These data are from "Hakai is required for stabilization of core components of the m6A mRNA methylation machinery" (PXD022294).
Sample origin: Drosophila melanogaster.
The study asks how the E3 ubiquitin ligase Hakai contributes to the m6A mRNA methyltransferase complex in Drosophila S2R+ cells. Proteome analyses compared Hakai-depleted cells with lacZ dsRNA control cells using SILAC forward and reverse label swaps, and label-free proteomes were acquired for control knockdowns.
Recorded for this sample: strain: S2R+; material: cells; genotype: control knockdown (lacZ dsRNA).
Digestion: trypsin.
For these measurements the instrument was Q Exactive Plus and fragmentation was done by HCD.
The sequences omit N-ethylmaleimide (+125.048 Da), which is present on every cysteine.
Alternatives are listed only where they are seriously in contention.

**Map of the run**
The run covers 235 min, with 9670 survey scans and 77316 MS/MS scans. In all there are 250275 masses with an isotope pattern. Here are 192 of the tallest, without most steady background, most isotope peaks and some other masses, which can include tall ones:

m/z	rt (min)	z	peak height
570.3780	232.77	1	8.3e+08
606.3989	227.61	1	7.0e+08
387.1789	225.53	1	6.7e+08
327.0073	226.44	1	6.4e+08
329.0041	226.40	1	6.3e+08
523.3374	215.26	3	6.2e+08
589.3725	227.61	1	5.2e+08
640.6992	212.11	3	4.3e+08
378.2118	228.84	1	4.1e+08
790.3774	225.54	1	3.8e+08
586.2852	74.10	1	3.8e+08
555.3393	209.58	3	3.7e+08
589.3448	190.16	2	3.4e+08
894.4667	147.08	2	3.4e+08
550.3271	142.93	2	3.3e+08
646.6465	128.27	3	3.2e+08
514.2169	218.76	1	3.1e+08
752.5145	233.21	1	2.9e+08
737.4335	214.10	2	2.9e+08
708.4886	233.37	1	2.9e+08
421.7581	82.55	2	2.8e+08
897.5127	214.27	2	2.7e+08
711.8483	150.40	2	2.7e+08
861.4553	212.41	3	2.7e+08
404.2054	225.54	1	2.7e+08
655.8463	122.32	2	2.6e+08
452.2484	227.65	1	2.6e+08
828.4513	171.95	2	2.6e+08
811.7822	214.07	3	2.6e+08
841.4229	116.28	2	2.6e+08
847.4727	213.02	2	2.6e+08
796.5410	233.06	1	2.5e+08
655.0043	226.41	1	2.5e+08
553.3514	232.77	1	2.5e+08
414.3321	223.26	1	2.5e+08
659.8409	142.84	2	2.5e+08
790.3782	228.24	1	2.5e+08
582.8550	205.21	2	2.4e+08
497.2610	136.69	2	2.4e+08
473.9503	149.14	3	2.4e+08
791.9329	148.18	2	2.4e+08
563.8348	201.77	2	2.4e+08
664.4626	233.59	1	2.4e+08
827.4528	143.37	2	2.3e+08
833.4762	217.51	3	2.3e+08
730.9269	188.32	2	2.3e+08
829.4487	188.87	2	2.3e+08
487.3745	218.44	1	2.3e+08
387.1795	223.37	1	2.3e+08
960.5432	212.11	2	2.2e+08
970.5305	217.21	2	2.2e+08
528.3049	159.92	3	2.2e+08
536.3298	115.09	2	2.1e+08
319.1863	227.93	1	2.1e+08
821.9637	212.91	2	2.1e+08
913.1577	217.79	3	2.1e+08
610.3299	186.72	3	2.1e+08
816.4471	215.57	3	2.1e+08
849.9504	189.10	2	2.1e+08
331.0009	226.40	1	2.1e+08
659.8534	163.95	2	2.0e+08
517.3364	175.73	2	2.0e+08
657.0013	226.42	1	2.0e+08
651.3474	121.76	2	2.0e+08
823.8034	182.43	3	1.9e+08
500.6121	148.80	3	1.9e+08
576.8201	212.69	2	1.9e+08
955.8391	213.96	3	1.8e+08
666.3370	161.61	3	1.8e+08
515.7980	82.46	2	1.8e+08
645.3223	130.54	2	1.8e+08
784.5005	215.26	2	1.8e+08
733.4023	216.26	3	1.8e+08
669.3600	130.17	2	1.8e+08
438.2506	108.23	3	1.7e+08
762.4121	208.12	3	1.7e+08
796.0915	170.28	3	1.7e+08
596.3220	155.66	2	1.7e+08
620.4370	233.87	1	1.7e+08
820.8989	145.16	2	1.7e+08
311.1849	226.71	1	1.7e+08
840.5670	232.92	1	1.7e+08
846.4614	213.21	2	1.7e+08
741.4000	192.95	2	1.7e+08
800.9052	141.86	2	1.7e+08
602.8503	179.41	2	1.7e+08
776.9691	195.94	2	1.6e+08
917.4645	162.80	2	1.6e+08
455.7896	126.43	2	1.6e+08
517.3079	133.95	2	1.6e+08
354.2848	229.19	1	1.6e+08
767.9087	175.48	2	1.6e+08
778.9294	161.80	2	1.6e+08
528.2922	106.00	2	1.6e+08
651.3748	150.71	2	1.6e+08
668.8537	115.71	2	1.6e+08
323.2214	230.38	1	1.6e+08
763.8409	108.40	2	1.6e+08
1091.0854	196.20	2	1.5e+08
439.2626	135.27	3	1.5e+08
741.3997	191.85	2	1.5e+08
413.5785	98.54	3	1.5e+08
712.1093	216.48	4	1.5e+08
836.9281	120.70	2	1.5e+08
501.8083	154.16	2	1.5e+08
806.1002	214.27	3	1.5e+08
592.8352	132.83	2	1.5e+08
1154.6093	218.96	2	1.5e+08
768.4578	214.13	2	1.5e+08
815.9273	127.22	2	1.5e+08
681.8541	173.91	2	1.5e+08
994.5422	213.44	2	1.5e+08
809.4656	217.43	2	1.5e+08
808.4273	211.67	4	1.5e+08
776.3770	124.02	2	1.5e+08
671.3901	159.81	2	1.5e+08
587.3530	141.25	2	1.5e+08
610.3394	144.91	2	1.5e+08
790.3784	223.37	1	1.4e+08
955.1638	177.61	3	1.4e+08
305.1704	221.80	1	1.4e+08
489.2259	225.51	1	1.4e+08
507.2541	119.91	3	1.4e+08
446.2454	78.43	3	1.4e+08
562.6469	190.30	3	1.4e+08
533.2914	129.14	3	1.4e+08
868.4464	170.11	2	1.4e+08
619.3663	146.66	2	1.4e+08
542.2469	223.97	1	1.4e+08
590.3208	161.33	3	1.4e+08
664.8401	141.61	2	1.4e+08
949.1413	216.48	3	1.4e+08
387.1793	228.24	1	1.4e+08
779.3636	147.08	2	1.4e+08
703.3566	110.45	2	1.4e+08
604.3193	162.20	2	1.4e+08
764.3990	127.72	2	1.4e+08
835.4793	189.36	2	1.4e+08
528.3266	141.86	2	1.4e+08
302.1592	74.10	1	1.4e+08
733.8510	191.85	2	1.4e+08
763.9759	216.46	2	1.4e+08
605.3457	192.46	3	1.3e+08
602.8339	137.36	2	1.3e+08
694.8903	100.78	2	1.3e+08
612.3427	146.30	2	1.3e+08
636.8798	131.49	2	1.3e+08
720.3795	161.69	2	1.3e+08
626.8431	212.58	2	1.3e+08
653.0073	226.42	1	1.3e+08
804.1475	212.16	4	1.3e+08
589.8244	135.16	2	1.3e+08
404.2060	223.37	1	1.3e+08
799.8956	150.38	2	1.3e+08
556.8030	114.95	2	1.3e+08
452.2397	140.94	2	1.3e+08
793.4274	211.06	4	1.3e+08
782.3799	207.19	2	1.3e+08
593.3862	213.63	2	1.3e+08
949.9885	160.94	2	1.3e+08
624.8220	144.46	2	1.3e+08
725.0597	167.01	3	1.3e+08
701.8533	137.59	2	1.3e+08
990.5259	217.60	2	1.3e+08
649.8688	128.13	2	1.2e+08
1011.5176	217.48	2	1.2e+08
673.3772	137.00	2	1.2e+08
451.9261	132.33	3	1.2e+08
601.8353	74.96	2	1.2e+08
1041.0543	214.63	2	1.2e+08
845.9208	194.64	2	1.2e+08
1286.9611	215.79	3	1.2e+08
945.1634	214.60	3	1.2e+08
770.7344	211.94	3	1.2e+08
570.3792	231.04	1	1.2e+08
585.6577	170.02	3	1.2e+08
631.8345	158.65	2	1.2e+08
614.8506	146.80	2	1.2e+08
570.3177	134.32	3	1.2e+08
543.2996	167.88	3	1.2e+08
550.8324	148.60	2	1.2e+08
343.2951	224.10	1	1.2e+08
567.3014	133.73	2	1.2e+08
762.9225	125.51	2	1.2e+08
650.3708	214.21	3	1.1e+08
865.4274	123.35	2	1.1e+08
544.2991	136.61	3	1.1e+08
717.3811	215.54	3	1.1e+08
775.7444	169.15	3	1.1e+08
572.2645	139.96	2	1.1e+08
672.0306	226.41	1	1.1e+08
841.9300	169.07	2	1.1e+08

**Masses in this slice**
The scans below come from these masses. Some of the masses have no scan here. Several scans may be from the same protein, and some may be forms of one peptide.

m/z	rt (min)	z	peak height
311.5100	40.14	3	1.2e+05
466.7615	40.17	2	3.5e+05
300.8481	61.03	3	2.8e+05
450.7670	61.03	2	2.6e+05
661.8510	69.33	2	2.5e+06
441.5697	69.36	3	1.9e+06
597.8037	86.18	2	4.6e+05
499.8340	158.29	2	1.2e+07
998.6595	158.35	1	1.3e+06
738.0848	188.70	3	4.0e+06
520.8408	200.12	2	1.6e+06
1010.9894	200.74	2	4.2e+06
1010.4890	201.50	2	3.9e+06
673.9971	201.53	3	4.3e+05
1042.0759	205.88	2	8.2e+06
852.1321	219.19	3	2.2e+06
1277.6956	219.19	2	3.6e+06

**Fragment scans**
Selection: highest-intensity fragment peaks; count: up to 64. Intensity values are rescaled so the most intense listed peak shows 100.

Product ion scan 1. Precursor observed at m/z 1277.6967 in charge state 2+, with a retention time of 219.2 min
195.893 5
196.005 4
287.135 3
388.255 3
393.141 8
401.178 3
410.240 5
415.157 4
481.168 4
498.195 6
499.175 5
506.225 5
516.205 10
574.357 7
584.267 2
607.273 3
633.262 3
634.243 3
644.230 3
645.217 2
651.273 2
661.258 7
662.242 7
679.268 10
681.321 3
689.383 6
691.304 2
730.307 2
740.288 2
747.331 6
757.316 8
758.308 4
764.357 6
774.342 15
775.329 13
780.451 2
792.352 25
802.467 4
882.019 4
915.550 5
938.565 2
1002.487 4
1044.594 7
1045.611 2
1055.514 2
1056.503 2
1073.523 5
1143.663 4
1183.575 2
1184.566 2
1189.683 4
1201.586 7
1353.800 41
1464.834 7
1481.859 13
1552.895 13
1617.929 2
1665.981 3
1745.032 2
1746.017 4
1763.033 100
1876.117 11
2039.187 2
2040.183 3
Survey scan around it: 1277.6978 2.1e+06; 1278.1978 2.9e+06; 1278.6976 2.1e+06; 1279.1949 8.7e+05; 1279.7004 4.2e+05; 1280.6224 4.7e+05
Best candidate: TGQNDYLPLAQPIVELLDSVQLK [high]
Identified fragments: 1763.03 y16; 1353.80 y12; 792.35 b7; 774.34 b7-H2O; 775.33 b7-NH3; 1481.86 y13; 1552.90 y14; 1876.12 y17; 679.27 b6; 516.21 b5; 393.14 int. NDY; 661.26 b6-H2O; 662.24 b6-NH3; 1044.59 y9; 574.36 y5; 1464.83 y13-NH3; 1201.59 b11; 498.20 b5-H2O; 764.36 a7; 689.38 y6; 1073.52 b10; 506.23 int. NDYL; 410.24 int. PLAQ; 499.18 b5-NH3; 915.55 y8; 1143.66 y10; 882.02 y16++; 802.47 y7; 1002.49 b9; 1746.02 y16-NH3; 415.16 int. GQND; 1665.98 y15; 287.14 b3; 2040.18 y18 iso1; 388.26 y3; 401.18 b4; 1184.57 b11-NH3; 2039.19 y18; 1745.03 y16-H2O; 1056.50 b10-NH3; 1183.58 b11-H2O; 1055.51 b10-H2O; 651.27 a6; 938.57 y17++

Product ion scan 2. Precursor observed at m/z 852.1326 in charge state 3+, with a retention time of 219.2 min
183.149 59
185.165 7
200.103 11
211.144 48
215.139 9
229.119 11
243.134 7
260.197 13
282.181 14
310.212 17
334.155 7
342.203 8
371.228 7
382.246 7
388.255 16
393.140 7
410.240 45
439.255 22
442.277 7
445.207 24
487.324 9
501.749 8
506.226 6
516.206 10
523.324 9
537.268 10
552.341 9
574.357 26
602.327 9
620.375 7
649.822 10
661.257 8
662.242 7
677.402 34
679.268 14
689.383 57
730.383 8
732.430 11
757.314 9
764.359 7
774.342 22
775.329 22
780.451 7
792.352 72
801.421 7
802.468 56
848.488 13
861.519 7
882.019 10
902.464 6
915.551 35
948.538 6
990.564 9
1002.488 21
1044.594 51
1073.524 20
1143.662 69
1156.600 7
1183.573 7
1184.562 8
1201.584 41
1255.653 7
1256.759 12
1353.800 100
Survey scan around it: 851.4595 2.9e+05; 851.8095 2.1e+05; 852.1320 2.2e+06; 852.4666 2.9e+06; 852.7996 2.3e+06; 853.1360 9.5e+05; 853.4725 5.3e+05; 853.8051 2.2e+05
Same neutral mass as scan 1, in a different charge state and at about the same time. Recurring here: scan 1's y5, y6, y7, y8, y9, y10, y12 and y16++.
Best candidate: TGQNDYLPLAQPIVELLDSVQLK [high]
Identified fragments: 1353.80 y12; 792.35 b7; 1143.66 y10; 183.15 int. LP-CO; 689.38 y6; 802.47 y7; 1044.59 y9; 211.14 int. LP; 410.24 int. PLAQ; 1201.58 b11; 915.55 y8; 677.40 y12++; 574.36 y5; 439.26 int. PIVE; 775.33 b7-NH3; 774.34 b7-H2O; 1002.49 b9; 1073.52 b10; 310.21 int. PIV; 388.26 y3; 282.18 int. PLA; 679.27 b6; 260.20 y2; 200.10 int. AQ; 732.43 y13-H2O++; 229.12 int. VE; 882.02 y16++; 516.21 b5; 215.14 int. EL-CO; 487.32 y4; 552.34 int. PIVEL; 1184.56 b11-NH3; 342.20 int. IVE; 661.26 b6-H2O; 1183.57 b11-H2O; 371.23 y3-NH3; 243.13 int. EL; 662.24 b6-NH3; 620.38 int. PLAQPI; 393.14 int. NDY; 764.36 a7; 506.23 int. NDYL

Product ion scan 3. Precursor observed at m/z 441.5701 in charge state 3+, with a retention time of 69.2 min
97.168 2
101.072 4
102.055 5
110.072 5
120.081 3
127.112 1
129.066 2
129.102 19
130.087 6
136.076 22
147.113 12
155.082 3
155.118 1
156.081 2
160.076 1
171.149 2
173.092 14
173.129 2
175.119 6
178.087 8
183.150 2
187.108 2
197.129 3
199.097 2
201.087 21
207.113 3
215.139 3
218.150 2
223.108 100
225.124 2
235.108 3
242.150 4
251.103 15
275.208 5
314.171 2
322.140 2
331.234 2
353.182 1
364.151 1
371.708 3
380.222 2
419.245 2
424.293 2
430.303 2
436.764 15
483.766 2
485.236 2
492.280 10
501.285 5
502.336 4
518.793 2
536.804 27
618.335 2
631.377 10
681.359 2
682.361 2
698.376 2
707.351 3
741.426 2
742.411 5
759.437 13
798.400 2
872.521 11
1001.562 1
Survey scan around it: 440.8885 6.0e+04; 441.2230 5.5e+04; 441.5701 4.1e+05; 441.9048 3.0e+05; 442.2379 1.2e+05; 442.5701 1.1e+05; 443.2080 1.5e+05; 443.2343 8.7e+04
Best candidate: SYAEIQENIKK [high]
Identified fragments: 223.11 a2; 536.80 y9++; 136.08 imm Y; 201.09 int. AE; 129.10 y1-H2O; 251.10 b2; 436.76 y7++; 173.09 int. AE-CO; 759.44 y6; 147.11 y1; 872.52 y7; 492.28 y8-H2O++; 631.38 y5; 130.09 y1-NH3; 102.06 imm E; 275.21 y2; 742.41 y6-NH3; 501.29 y8++; 502.34 y4; 101.07 imm Q; 242.15 int. IQ; 207.11 int. YA-CO; 371.71 y6-NH3++; 235.11 int. YA; 618.34 y10++; 322.14 b3; 314.17 int. AEI; 380.22 y6++; 741.43 y6-H2O; 485.24 int. IQEN; 1001.56 y8; 364.15 int. YAE

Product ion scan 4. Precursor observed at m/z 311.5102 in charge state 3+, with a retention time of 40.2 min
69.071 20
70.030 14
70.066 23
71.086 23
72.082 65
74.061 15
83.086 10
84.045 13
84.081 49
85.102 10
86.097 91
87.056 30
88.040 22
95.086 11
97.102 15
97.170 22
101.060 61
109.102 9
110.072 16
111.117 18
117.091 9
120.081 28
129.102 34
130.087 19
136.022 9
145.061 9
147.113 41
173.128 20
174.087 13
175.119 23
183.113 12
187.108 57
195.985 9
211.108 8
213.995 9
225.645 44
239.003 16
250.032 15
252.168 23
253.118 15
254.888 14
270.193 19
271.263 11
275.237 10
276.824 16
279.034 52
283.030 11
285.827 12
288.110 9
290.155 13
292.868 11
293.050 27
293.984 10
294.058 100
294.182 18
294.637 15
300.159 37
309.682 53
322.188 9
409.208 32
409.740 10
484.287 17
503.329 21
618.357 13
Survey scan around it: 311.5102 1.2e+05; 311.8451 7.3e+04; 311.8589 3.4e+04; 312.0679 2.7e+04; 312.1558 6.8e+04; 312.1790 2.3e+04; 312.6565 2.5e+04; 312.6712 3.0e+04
Best candidate: NSLDSLRK [fairly high]
Identified fragments: 86.10 imm L/I; 309.68 y5++; 84.08 imm K-NH3; 147.11 y1; 129.10 y1-H2O; 87.06 a1; 252.17 y4++; 88.04 imm D; 503.33 y4; 130.09 y1-NH3; 74.06 y1++; 618.36 y5; 174.09 a2; 409.74 y7++

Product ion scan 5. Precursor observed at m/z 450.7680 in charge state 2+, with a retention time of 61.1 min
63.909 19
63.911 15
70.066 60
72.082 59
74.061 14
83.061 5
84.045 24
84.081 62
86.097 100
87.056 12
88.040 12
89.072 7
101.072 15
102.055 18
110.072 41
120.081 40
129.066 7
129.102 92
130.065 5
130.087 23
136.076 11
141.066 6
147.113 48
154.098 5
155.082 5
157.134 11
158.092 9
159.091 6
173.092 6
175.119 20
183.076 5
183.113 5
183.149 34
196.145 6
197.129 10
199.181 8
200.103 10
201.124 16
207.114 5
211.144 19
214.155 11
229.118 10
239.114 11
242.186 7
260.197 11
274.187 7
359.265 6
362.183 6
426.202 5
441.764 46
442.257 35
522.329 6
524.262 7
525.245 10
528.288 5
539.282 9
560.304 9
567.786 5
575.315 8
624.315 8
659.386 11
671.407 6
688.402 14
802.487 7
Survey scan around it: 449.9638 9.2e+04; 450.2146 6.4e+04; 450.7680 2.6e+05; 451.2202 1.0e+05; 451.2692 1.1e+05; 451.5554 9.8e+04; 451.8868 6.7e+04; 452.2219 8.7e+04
Best candidate: QIHYVLK [high]
Identified fragments: 86.10 imm L/I; 129.10 y1-H2O; 84.08 imm K-NH3; 72.08 imm V; 147.11 y1; 441.76 prec-H2O++; 110.07 imm H; 442.26 prec-NH3++; 84.05 imm Q-NH3; 130.09 y1-NH3; 101.07 a1; 214.16 a2; 260.20 y2; 659.39 y5; 136.08 imm Y; 525.25 b4-NH3; 624.32 b5-NH3; 524.26 b4-H2O; 242.19 y2-H2O; 359.27 y3; 362.18 b3-NH3; 522.33 y4

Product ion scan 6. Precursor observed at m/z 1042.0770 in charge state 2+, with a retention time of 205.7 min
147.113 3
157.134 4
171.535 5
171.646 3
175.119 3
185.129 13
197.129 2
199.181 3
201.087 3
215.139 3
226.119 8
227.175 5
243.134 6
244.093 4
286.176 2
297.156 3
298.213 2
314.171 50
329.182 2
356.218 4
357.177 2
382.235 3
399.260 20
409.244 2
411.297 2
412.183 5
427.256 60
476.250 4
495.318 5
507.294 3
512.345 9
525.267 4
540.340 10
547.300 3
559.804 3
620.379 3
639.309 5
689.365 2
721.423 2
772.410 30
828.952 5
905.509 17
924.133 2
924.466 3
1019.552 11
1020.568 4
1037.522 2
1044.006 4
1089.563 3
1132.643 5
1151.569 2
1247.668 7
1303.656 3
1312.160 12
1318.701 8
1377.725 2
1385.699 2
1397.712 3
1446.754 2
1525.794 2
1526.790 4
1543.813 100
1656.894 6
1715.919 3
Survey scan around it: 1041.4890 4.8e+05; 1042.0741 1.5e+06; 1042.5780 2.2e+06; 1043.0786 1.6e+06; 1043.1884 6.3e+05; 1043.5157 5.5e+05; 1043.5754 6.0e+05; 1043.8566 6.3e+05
Best candidate: LAEIIPQADINPSTLNFVK [high]
Identified fragments: 1543.81 y14; 427.26 b4; 314.17 b3; 772.41 y14++; 399.26 a4; 905.51 y8; 185.13 b2; 1019.55 y9; 540.34 b5; 512.35 a5; 1318.70 y12; 226.12 int. PQ; 1247.67 y11; 1656.89 y15; 243.13 int. EI; 1132.64 y10; 828.95 y15++; 412.18 int. PQAD; 227.18 int. II; 639.31 int. PQADIN; 1526.79 y14-NH3; 157.13 a2; 476.25 int. TLNF; 356.22 int. EII; 525.27 int. PQADI; 201.09 int. AE; 297.16 int. PQA; 147.11 y1; 215.14 int. TL; 199.18 int. II-CO; 507.29 y4; 620.38 y5; 329.18 int. TLN; 1525.79 y14-H2O; 1446.75 y13; 197.13 int. TL-H2O; 286.18 a3; 721.42 y6; 409.24 b4-H2O

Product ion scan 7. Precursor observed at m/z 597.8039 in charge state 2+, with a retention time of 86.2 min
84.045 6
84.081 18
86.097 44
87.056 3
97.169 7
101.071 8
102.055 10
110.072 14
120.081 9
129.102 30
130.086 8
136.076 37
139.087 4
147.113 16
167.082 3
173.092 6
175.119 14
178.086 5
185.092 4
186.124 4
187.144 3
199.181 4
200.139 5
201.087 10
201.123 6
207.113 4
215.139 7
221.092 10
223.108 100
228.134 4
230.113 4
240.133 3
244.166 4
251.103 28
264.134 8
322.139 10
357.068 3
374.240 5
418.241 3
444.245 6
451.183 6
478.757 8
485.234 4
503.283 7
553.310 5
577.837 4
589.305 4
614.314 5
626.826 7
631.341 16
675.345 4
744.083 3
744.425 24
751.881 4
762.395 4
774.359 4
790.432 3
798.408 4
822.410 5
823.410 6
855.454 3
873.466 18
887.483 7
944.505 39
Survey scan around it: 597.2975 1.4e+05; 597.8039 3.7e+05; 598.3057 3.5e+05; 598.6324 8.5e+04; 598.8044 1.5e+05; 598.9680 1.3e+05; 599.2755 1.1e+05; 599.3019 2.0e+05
Compared with scan 3, this peptide measures about 128.10 Da lighter. Recurring here: that scan's b2, b3 and y1. Moved by the same mass: scan 3's y4 to 374.24 (y3 here), y5 to 503.28 (y4 here), y6 to 631.34 (y5 here), y7 to 744.43 (y6 here), y8 to 873.47 (y7 here).
Best candidate: SYAEIQENIK [high]
Identified fragments: 223.11 a2; 86.10 imm L/I; 944.51 y8; 136.08 imm Y; 129.10 y1-H2O; 251.10 b2; 744.43 y6; 84.08 imm K-NH3; 873.47 y7; 631.34 y5; 147.11 y1; 102.06 imm E; 322.14 b3; 201.09 int. AE; 130.09 y1-NH3; 101.07 imm Q; 503.28 y4; 173.09 int. AE-CO; 84.05 imm E-H2O; 451.18 b4; 200.14 int. NI-CO; 614.31 y5-NH3; 374.24 y3; 485.23 int. IQEN; 228.13 int. NI; 855.45 y7-H2O; 87.06 imm N

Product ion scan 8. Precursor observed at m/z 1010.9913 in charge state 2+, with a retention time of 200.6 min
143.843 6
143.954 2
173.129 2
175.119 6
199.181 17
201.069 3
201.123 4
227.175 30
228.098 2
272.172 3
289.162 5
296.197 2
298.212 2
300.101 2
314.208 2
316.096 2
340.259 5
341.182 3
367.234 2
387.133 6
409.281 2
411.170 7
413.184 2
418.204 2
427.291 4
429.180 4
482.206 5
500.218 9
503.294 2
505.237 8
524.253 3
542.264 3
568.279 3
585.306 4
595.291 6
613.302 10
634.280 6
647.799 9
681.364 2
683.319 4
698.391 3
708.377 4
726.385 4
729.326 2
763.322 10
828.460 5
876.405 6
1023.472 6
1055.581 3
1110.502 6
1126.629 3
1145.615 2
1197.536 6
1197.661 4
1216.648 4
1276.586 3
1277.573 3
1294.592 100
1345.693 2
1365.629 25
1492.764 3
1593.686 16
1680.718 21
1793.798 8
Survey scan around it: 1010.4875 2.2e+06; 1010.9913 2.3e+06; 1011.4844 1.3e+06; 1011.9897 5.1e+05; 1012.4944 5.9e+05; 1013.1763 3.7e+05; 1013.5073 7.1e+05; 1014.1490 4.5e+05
Best candidate: LLLSCAPSSFIEESENR selected as M+1 [high]
Identified fragments: 1294.59 y11; 227.18 b2; 1365.63 y12; 1680.72 y14; 199.18 a2; 1593.69 y13; 763.32 y6; 647.80 y11++; 500.22 int. LSCA; 505.24 y4; 1793.80 y15; 411.17 int. LSC-H2O; 876.41 y7; 1197.54 y10; 1023.47 y8; 387.13 int. SCA; 175.12 y1; 1110.50 y9; 634.28 y5; 340.26 b3; 289.16 y2; 683.32 y12++; 201.12 int. LS; 726.39 b6; 708.38 b6-H2O; 427.29 b4; 429.18 int. LSC; 1277.57 y11-NH3; 698.39 a6; 1276.59 y11-H2O; 542.26 int. LLSC; 314.21 int. LLS; 296.20 int. LLS-H2O; 173.13 int. LS-CO; 409.28 b4-H2O; 300.10 int. CA; 316.10 int. SC; 418.20 y3

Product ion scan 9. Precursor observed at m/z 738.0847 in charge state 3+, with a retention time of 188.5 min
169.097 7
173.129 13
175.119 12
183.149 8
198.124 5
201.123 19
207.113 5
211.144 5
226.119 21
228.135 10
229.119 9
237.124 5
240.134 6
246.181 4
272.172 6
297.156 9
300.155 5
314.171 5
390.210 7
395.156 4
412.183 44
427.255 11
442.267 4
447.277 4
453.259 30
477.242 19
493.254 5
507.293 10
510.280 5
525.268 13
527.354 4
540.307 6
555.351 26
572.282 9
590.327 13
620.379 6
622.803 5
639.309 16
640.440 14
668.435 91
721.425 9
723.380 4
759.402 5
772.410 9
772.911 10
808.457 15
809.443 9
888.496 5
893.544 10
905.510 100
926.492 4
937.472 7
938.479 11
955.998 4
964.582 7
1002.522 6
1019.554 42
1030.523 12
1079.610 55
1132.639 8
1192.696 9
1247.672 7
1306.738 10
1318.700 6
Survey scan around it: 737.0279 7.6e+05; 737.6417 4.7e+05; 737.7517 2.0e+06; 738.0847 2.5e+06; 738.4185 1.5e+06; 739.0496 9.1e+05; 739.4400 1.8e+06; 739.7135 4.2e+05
Best candidate: KLAEIIPQADINPSTLNFVK selected as M+1 [high]
Identified fragments: 905.51 y8; 668.44 b6; 1079.61 b10; 412.18 int. PQAD; 1019.55 y9; 453.26 y8++; 555.35 b5; 226.12 int. PQ; 201.12 int. DI-CO; 639.31 int. PQADIN; 808.46 y7; 640.44 a6; 525.27 int. PQADI; 427.26 int. LAEI; 1306.74 b12; 893.54 b8; 228.14 int. IN; 772.91 y14++ iso1; 507.29 y4; 772.41 y14++; 1192.70 b11; 721.43 y6; 297.16 int. PQA; 229.12 int. DI; 1132.64 y10; 183.15 int. IP-CO; 964.58 b9; 1247.67 y11; 1002.52 y9-NH3; 620.38 y5; 540.31 b10++; 1318.70 y12; 314.17 int. LAE; 198.12 int. PQ-CO; 510.28 y9++; 300.16 int. ADI; 211.14 int. IP; 246.18 y2; 527.35 a5; 442.27 b4; 447.28 b8++

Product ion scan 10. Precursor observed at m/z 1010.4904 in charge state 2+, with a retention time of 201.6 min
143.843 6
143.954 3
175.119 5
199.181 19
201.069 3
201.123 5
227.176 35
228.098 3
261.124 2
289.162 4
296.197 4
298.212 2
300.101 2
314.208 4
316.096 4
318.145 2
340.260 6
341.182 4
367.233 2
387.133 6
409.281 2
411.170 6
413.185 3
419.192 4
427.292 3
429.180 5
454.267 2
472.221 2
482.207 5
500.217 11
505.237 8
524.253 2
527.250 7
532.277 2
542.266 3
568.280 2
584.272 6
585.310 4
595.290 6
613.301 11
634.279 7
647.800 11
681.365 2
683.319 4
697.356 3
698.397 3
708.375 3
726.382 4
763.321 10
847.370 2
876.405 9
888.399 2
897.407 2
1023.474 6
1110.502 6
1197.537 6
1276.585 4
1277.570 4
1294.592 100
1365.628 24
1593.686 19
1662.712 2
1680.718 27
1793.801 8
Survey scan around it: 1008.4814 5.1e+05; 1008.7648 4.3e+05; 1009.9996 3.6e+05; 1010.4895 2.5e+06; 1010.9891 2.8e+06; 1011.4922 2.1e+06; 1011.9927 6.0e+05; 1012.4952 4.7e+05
Best candidate: LLLSCAPSSFIEESENR [high]
Identified fragments: 1294.59 y11; 227.18 b2; 1680.72 y14; 1365.63 y12; 199.18 a2; 1593.69 y13; 647.80 y11++; 500.22 int. LSCA; 763.32 y6; 876.41 y7; 505.24 y4; 1793.80 y15; 634.28 y5; 1023.47 y8; 1197.54 y10; 411.17 int. LSC-H2O; 1110.50 y9; 340.26 b3; 387.13 int. SCA; 429.18 int. LSC; 201.12 int. LS; 175.12 y1; 683.32 y12++; 726.38 b6; 289.16 y2; 316.10 int. SC; 296.20 int. LLS-H2O; 314.21 int. LLS; 1277.57 y11-NH3; 1276.59 y11-H2O; 419.19 int. PSSF; 427.29 b4; 708.38 b6-H2O; 542.27 int. LLSC; 300.10 int. CA; 409.28 b4-H2O; 532.28 int. PSSFI; 897.41 y15++; 888.40 y15-H2O++; 1662.71 y14-H2O

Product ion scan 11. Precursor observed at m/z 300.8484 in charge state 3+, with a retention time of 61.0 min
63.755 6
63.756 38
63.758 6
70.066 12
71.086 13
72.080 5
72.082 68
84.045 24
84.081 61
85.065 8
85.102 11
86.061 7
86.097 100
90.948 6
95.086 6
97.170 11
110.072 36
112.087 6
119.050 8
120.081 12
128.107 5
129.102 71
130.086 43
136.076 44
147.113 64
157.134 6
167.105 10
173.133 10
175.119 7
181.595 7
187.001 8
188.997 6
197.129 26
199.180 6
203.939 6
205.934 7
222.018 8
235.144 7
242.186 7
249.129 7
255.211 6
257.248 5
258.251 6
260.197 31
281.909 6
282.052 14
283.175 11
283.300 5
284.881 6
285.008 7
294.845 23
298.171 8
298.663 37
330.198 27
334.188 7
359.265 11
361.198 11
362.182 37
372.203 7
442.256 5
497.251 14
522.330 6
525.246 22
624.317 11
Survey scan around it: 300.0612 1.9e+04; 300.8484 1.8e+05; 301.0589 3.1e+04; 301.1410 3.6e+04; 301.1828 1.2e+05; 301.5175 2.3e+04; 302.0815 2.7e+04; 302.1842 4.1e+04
The same neutral mass as scan 5, at another charge and at about the same time. Shared peaks include that scan's y1, y2, y3 and y4.
Best candidate: QIHYVLK [high]
Identified fragments: 86.10 imm L/I; 129.10 y1-H2O; 72.08 imm V; 147.11 y1; 84.08 imm K-NH3; 136.08 imm Y; 130.09 y1-NH3; 362.18 b3-NH3; 110.07 imm H; 260.20 y2; 330.20 y5++; 84.05 imm Q-NH3; 294.85 prec-H2O+++; 525.25 b4-NH3; 359.27 y3; 361.20 b3-H2O; 624.32 b5-NH3; 242.19 y2-H2O; 181.60 b3-NH3++; 522.33 y4

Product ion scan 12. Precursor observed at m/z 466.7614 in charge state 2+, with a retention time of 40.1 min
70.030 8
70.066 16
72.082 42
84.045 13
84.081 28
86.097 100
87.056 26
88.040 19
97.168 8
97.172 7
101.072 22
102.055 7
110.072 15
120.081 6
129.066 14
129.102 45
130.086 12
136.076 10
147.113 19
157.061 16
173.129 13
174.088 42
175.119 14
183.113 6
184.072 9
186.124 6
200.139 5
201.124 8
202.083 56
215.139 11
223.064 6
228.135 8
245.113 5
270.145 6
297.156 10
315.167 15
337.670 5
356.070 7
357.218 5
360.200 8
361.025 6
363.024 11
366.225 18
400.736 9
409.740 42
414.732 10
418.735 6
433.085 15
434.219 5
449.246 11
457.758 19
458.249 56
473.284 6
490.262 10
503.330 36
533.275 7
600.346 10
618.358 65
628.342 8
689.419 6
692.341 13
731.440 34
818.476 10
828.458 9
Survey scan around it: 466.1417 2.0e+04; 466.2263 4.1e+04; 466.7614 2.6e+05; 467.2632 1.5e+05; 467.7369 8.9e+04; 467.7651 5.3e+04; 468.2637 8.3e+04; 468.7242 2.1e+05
The same neutral mass as scan 4, at another charge and at about the same time. Shared peaks include scan 4's y1, y4, y5 and y7++.
Best candidate: NSLDSLRK [high]
Identified fragments: 86.10 imm L/I; 618.36 y5; 202.08 b2; 458.25 prec-NH3++; 129.10 y1-H2O; 174.09 a2; 409.74 y7++; 503.33 y4; 731.44 y6; 84.08 imm K-NH3; 87.06 a1; 147.11 y1; 457.76 prec-H2O++; 88.04 imm D; 366.23 y6++; 315.17 b3; 173.13 int. SL-CO; 130.09 y1-NH3; 600.35 y5-H2O; 297.16 b3-H2O; 818.48 y7; 400.74 y7-H2O++; 184.07 b2-H2O; 201.12 int. SL; 183.11 int. SL-H2O; 357.22 y6-H2O++

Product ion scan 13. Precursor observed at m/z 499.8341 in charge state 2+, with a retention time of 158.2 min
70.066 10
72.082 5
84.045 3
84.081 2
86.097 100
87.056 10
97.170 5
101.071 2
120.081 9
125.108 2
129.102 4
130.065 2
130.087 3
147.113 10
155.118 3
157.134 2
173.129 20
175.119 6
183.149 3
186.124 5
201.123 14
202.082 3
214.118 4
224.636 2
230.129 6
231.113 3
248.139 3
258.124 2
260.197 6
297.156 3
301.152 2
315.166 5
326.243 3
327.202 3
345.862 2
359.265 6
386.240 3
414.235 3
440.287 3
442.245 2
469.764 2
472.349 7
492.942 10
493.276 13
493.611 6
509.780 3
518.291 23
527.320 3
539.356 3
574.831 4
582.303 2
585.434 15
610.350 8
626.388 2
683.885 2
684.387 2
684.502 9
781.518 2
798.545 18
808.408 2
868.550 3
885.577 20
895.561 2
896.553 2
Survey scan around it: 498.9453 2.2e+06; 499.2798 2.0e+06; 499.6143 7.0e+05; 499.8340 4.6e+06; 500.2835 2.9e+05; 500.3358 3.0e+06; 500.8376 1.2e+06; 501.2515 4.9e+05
Best candidate: LSNVLLVLK [high]
Identified fragments: 86.10 imm L/I; 173.13 a2; 885.58 y8; 798.55 y7; 585.43 y5; 201.12 b2; 147.11 y1; 87.06 imm N; 684.50 y6; 472.35 y4; 359.27 y3; 260.20 y2; 315.17 b3; 72.08 imm V; 186.12 int. NV-CO; 129.10 y1-H2O; 214.12 int. NV; 414.24 b4; 527.32 b5; 327.20 int. NVL; 440.29 int. NVLL; 326.24 int. VLL; 130.09 y1-NH3; 386.24 a4; 297.16 b3-H2O; 202.08 int. SN; 868.55 y8-NH3; 84.08 imm K-NH3; 301.15 int. SNV; 781.52 y7-NH3

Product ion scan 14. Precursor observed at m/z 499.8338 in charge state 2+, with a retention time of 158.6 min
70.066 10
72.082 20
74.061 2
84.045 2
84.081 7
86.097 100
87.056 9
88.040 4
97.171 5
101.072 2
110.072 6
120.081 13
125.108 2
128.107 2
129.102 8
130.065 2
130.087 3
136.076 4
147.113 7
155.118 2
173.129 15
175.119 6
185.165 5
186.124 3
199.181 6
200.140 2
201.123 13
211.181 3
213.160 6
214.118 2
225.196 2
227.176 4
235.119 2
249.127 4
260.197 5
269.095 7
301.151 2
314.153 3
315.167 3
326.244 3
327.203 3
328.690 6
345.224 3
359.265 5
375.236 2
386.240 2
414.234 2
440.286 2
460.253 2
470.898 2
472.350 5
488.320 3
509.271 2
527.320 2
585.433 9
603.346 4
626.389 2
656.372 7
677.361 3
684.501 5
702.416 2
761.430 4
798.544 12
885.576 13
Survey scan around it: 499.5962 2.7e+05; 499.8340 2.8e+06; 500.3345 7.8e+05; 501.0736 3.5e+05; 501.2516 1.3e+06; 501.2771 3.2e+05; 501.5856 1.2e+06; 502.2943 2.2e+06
Same precursor as scan 13 and at about the same time. The peaks in common include scan 13's y1, y2, y3, y4, y5, y6, y7 and y8.
Best candidate: LSNVLLVLK [high]
Identified fragments: 86.10 imm L/I; 72.08 imm V; 173.13 a2; 201.12 b2; 885.58 y8; 798.54 y7; 585.43 y5; 87.06 imm N; 129.10 y1-H2O; 147.11 y1; 84.08 imm K-NH3; 199.18 int. LL-CO; 213.16 int. VL; 260.20 y2; 185.17 int. VL-CO; 359.27 y3; 472.35 y4; 684.50 y6; 227.18 int. LL; 326.24 int. VLL; 327.20 int. NVL; 186.12 int. NV-CO; 130.09 y1-NH3; 315.17 b3; 386.24 a4; 440.29 int. NVLL; 214.12 int. NV; 527.32 b5; 414.23 b4; 301.15 int. SNV

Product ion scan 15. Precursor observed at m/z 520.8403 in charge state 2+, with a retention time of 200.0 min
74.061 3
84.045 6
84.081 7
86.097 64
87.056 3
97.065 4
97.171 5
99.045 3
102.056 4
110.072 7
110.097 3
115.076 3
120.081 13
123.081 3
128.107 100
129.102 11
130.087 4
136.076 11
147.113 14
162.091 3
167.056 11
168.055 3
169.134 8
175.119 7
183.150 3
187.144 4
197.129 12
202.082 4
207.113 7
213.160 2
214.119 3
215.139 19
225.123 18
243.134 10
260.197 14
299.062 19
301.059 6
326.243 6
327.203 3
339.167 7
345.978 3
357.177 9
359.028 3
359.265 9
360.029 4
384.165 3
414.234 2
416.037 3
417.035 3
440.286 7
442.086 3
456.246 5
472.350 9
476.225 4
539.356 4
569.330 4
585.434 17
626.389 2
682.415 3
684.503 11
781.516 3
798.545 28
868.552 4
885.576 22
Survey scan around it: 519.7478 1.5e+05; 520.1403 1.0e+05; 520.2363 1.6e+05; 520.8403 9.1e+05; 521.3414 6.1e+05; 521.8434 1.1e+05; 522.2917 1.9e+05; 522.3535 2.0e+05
Compared with scan 13, this peptide measures about 42.01 Da heavier. Recurring here: that scan's y1, y2, y3, y4, y5, y6, y7 and y8. Shifted by that mass: that scan's b2 to 243.13, b3 to 357.18, b4 to 456.25, b5 to 569.33.
Best candidate: (+42.01)-LSNVLLVLK [fairly high]
Identified fragments: 128.11 a1; 86.10 imm L/I; 798.55 y7; 885.58 y8; 215.14 a2; 225.12 b2-H2O; 585.43 y5; 147.11 y1; 260.20 y2; 129.10 y1-H2O; 684.50 y6; 243.13 b2; 472.35 y4; 359.27 y3; 357.18 b3; 84.08 imm K-NH3; 440.29 int. NVLL; 339.17 b3-H2O; 326.24 int. VLL; 456.25 b4; 868.55 y8-NH3; 569.33 b5; 130.09 y1-NH3; 202.08 int. SN; 214.12 int. NV; 327.20 int. NVL; 87.06 imm N; 781.52 y7-NH3; 682.42 b6; 213.16 int. VL; 414.23 int. SNVL

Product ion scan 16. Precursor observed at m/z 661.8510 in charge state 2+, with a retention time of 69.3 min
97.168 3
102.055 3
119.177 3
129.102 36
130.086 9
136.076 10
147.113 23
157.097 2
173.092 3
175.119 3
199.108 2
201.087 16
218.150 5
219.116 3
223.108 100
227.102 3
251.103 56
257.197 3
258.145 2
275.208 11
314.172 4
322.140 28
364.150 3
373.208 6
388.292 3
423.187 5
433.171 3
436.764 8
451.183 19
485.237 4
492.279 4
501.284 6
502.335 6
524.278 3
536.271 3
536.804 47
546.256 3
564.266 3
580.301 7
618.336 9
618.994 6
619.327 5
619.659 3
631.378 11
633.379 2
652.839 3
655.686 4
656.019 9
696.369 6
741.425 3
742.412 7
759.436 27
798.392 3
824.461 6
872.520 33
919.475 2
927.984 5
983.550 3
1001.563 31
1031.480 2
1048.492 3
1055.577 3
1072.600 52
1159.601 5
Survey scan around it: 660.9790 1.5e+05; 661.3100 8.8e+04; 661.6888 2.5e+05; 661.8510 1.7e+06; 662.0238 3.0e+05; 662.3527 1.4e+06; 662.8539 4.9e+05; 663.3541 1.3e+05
Same neutral mass as scan 3, at another charge and at about the same time. The peaks in common include that scan's y5, y6, y7, y7++, y8, y8++, y9++ and y10++.
Best candidate: SYAEIQENIKK [high]
Identified fragments: 223.11 a2; 251.10 b2; 1072.60 y9; 536.80 y9++; 129.10 y1-H2O; 872.52 y7; 1001.56 y8; 322.14 b3; 759.44 y6; 147.11 y1; 451.18 b4; 201.09 int. AE; 631.38 y5; 275.21 y2; 136.08 imm Y; 130.09 y1-NH3; 618.34 y10++; 436.76 y7++; 742.41 y6-NH3; 501.28 y8++; 502.34 y4; 423.19 a4; 492.28 y8-H2O++; 314.17 int. AEI; 485.24 int. IQEN; 364.15 int. YAE; 102.06 imm E; 173.09 int. AE-CO; 388.29 y3; 546.26 b5-H2O; 564.27 b5; 433.17 b4-H2O; 536.27 a5; 983.55 y8-H2O; 741.43 y6-H2O; 1048.49 b9; 1055.58 y9-NH3; 257.20 y2-H2O

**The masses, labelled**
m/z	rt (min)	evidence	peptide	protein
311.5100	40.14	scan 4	NSLDSLRK	Midasin (A8DYB0)
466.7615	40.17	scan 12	NSLDSLRK	Midasin (A8DYB0)
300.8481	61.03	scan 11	QIHYVLK	Midasin (A8DYB0)
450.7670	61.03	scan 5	QIHYVLK	Midasin (A8DYB0)
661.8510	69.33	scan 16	SYAEIQENIKK	Midasin (A8DYB0)
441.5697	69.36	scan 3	SYAEIQENIKK	Midasin (A8DYB0)
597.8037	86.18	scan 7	SYAEIQENIK	Midasin (A8DYB0)
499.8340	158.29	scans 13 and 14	LSNVLLVLK	Midasin (A8DYB0)
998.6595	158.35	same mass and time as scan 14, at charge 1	LSNVLLVLK	Midasin (A8DYB0)
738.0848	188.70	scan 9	KLAEIIPQADINPSTLNFVK selected as M+1	Midasin (A8DYB0)
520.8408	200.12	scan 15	(+42.01)-LSNVLLVLK	Midasin (A8DYB0)
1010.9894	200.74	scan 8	LLLSCAPSSFIEESENR selected as M+1	Midasin (A8DYB0)
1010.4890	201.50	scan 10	LLLSCAPSSFIEESENR	Midasin (A8DYB0)
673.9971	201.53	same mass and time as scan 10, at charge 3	LLLSCAPSSFIEESENR	Midasin (A8DYB0)
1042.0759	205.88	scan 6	LAEIIPQADINPSTLNFVK	Midasin (A8DYB0)
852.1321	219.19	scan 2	TGQNDYLPLAQPIVELLDSVQLK	Midasin (A8DYB0)
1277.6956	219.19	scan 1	TGQNDYLPLAQPIVELLDSVQLK	Midasin (A8DYB0)

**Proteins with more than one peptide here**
- Scans 1, 2, 3, 4, 5, 6, 7, 8, 9, 10, 11, 12, 13, 14, 15 and 16: 9 peptides of Midasin (Dmel\CG13185, A8DYB0). These scans cover residues 4275-4301, 4315-4321, 4325-4341, 4391-4401, 4408-4430 and 4519-4527 of its 5526 residues.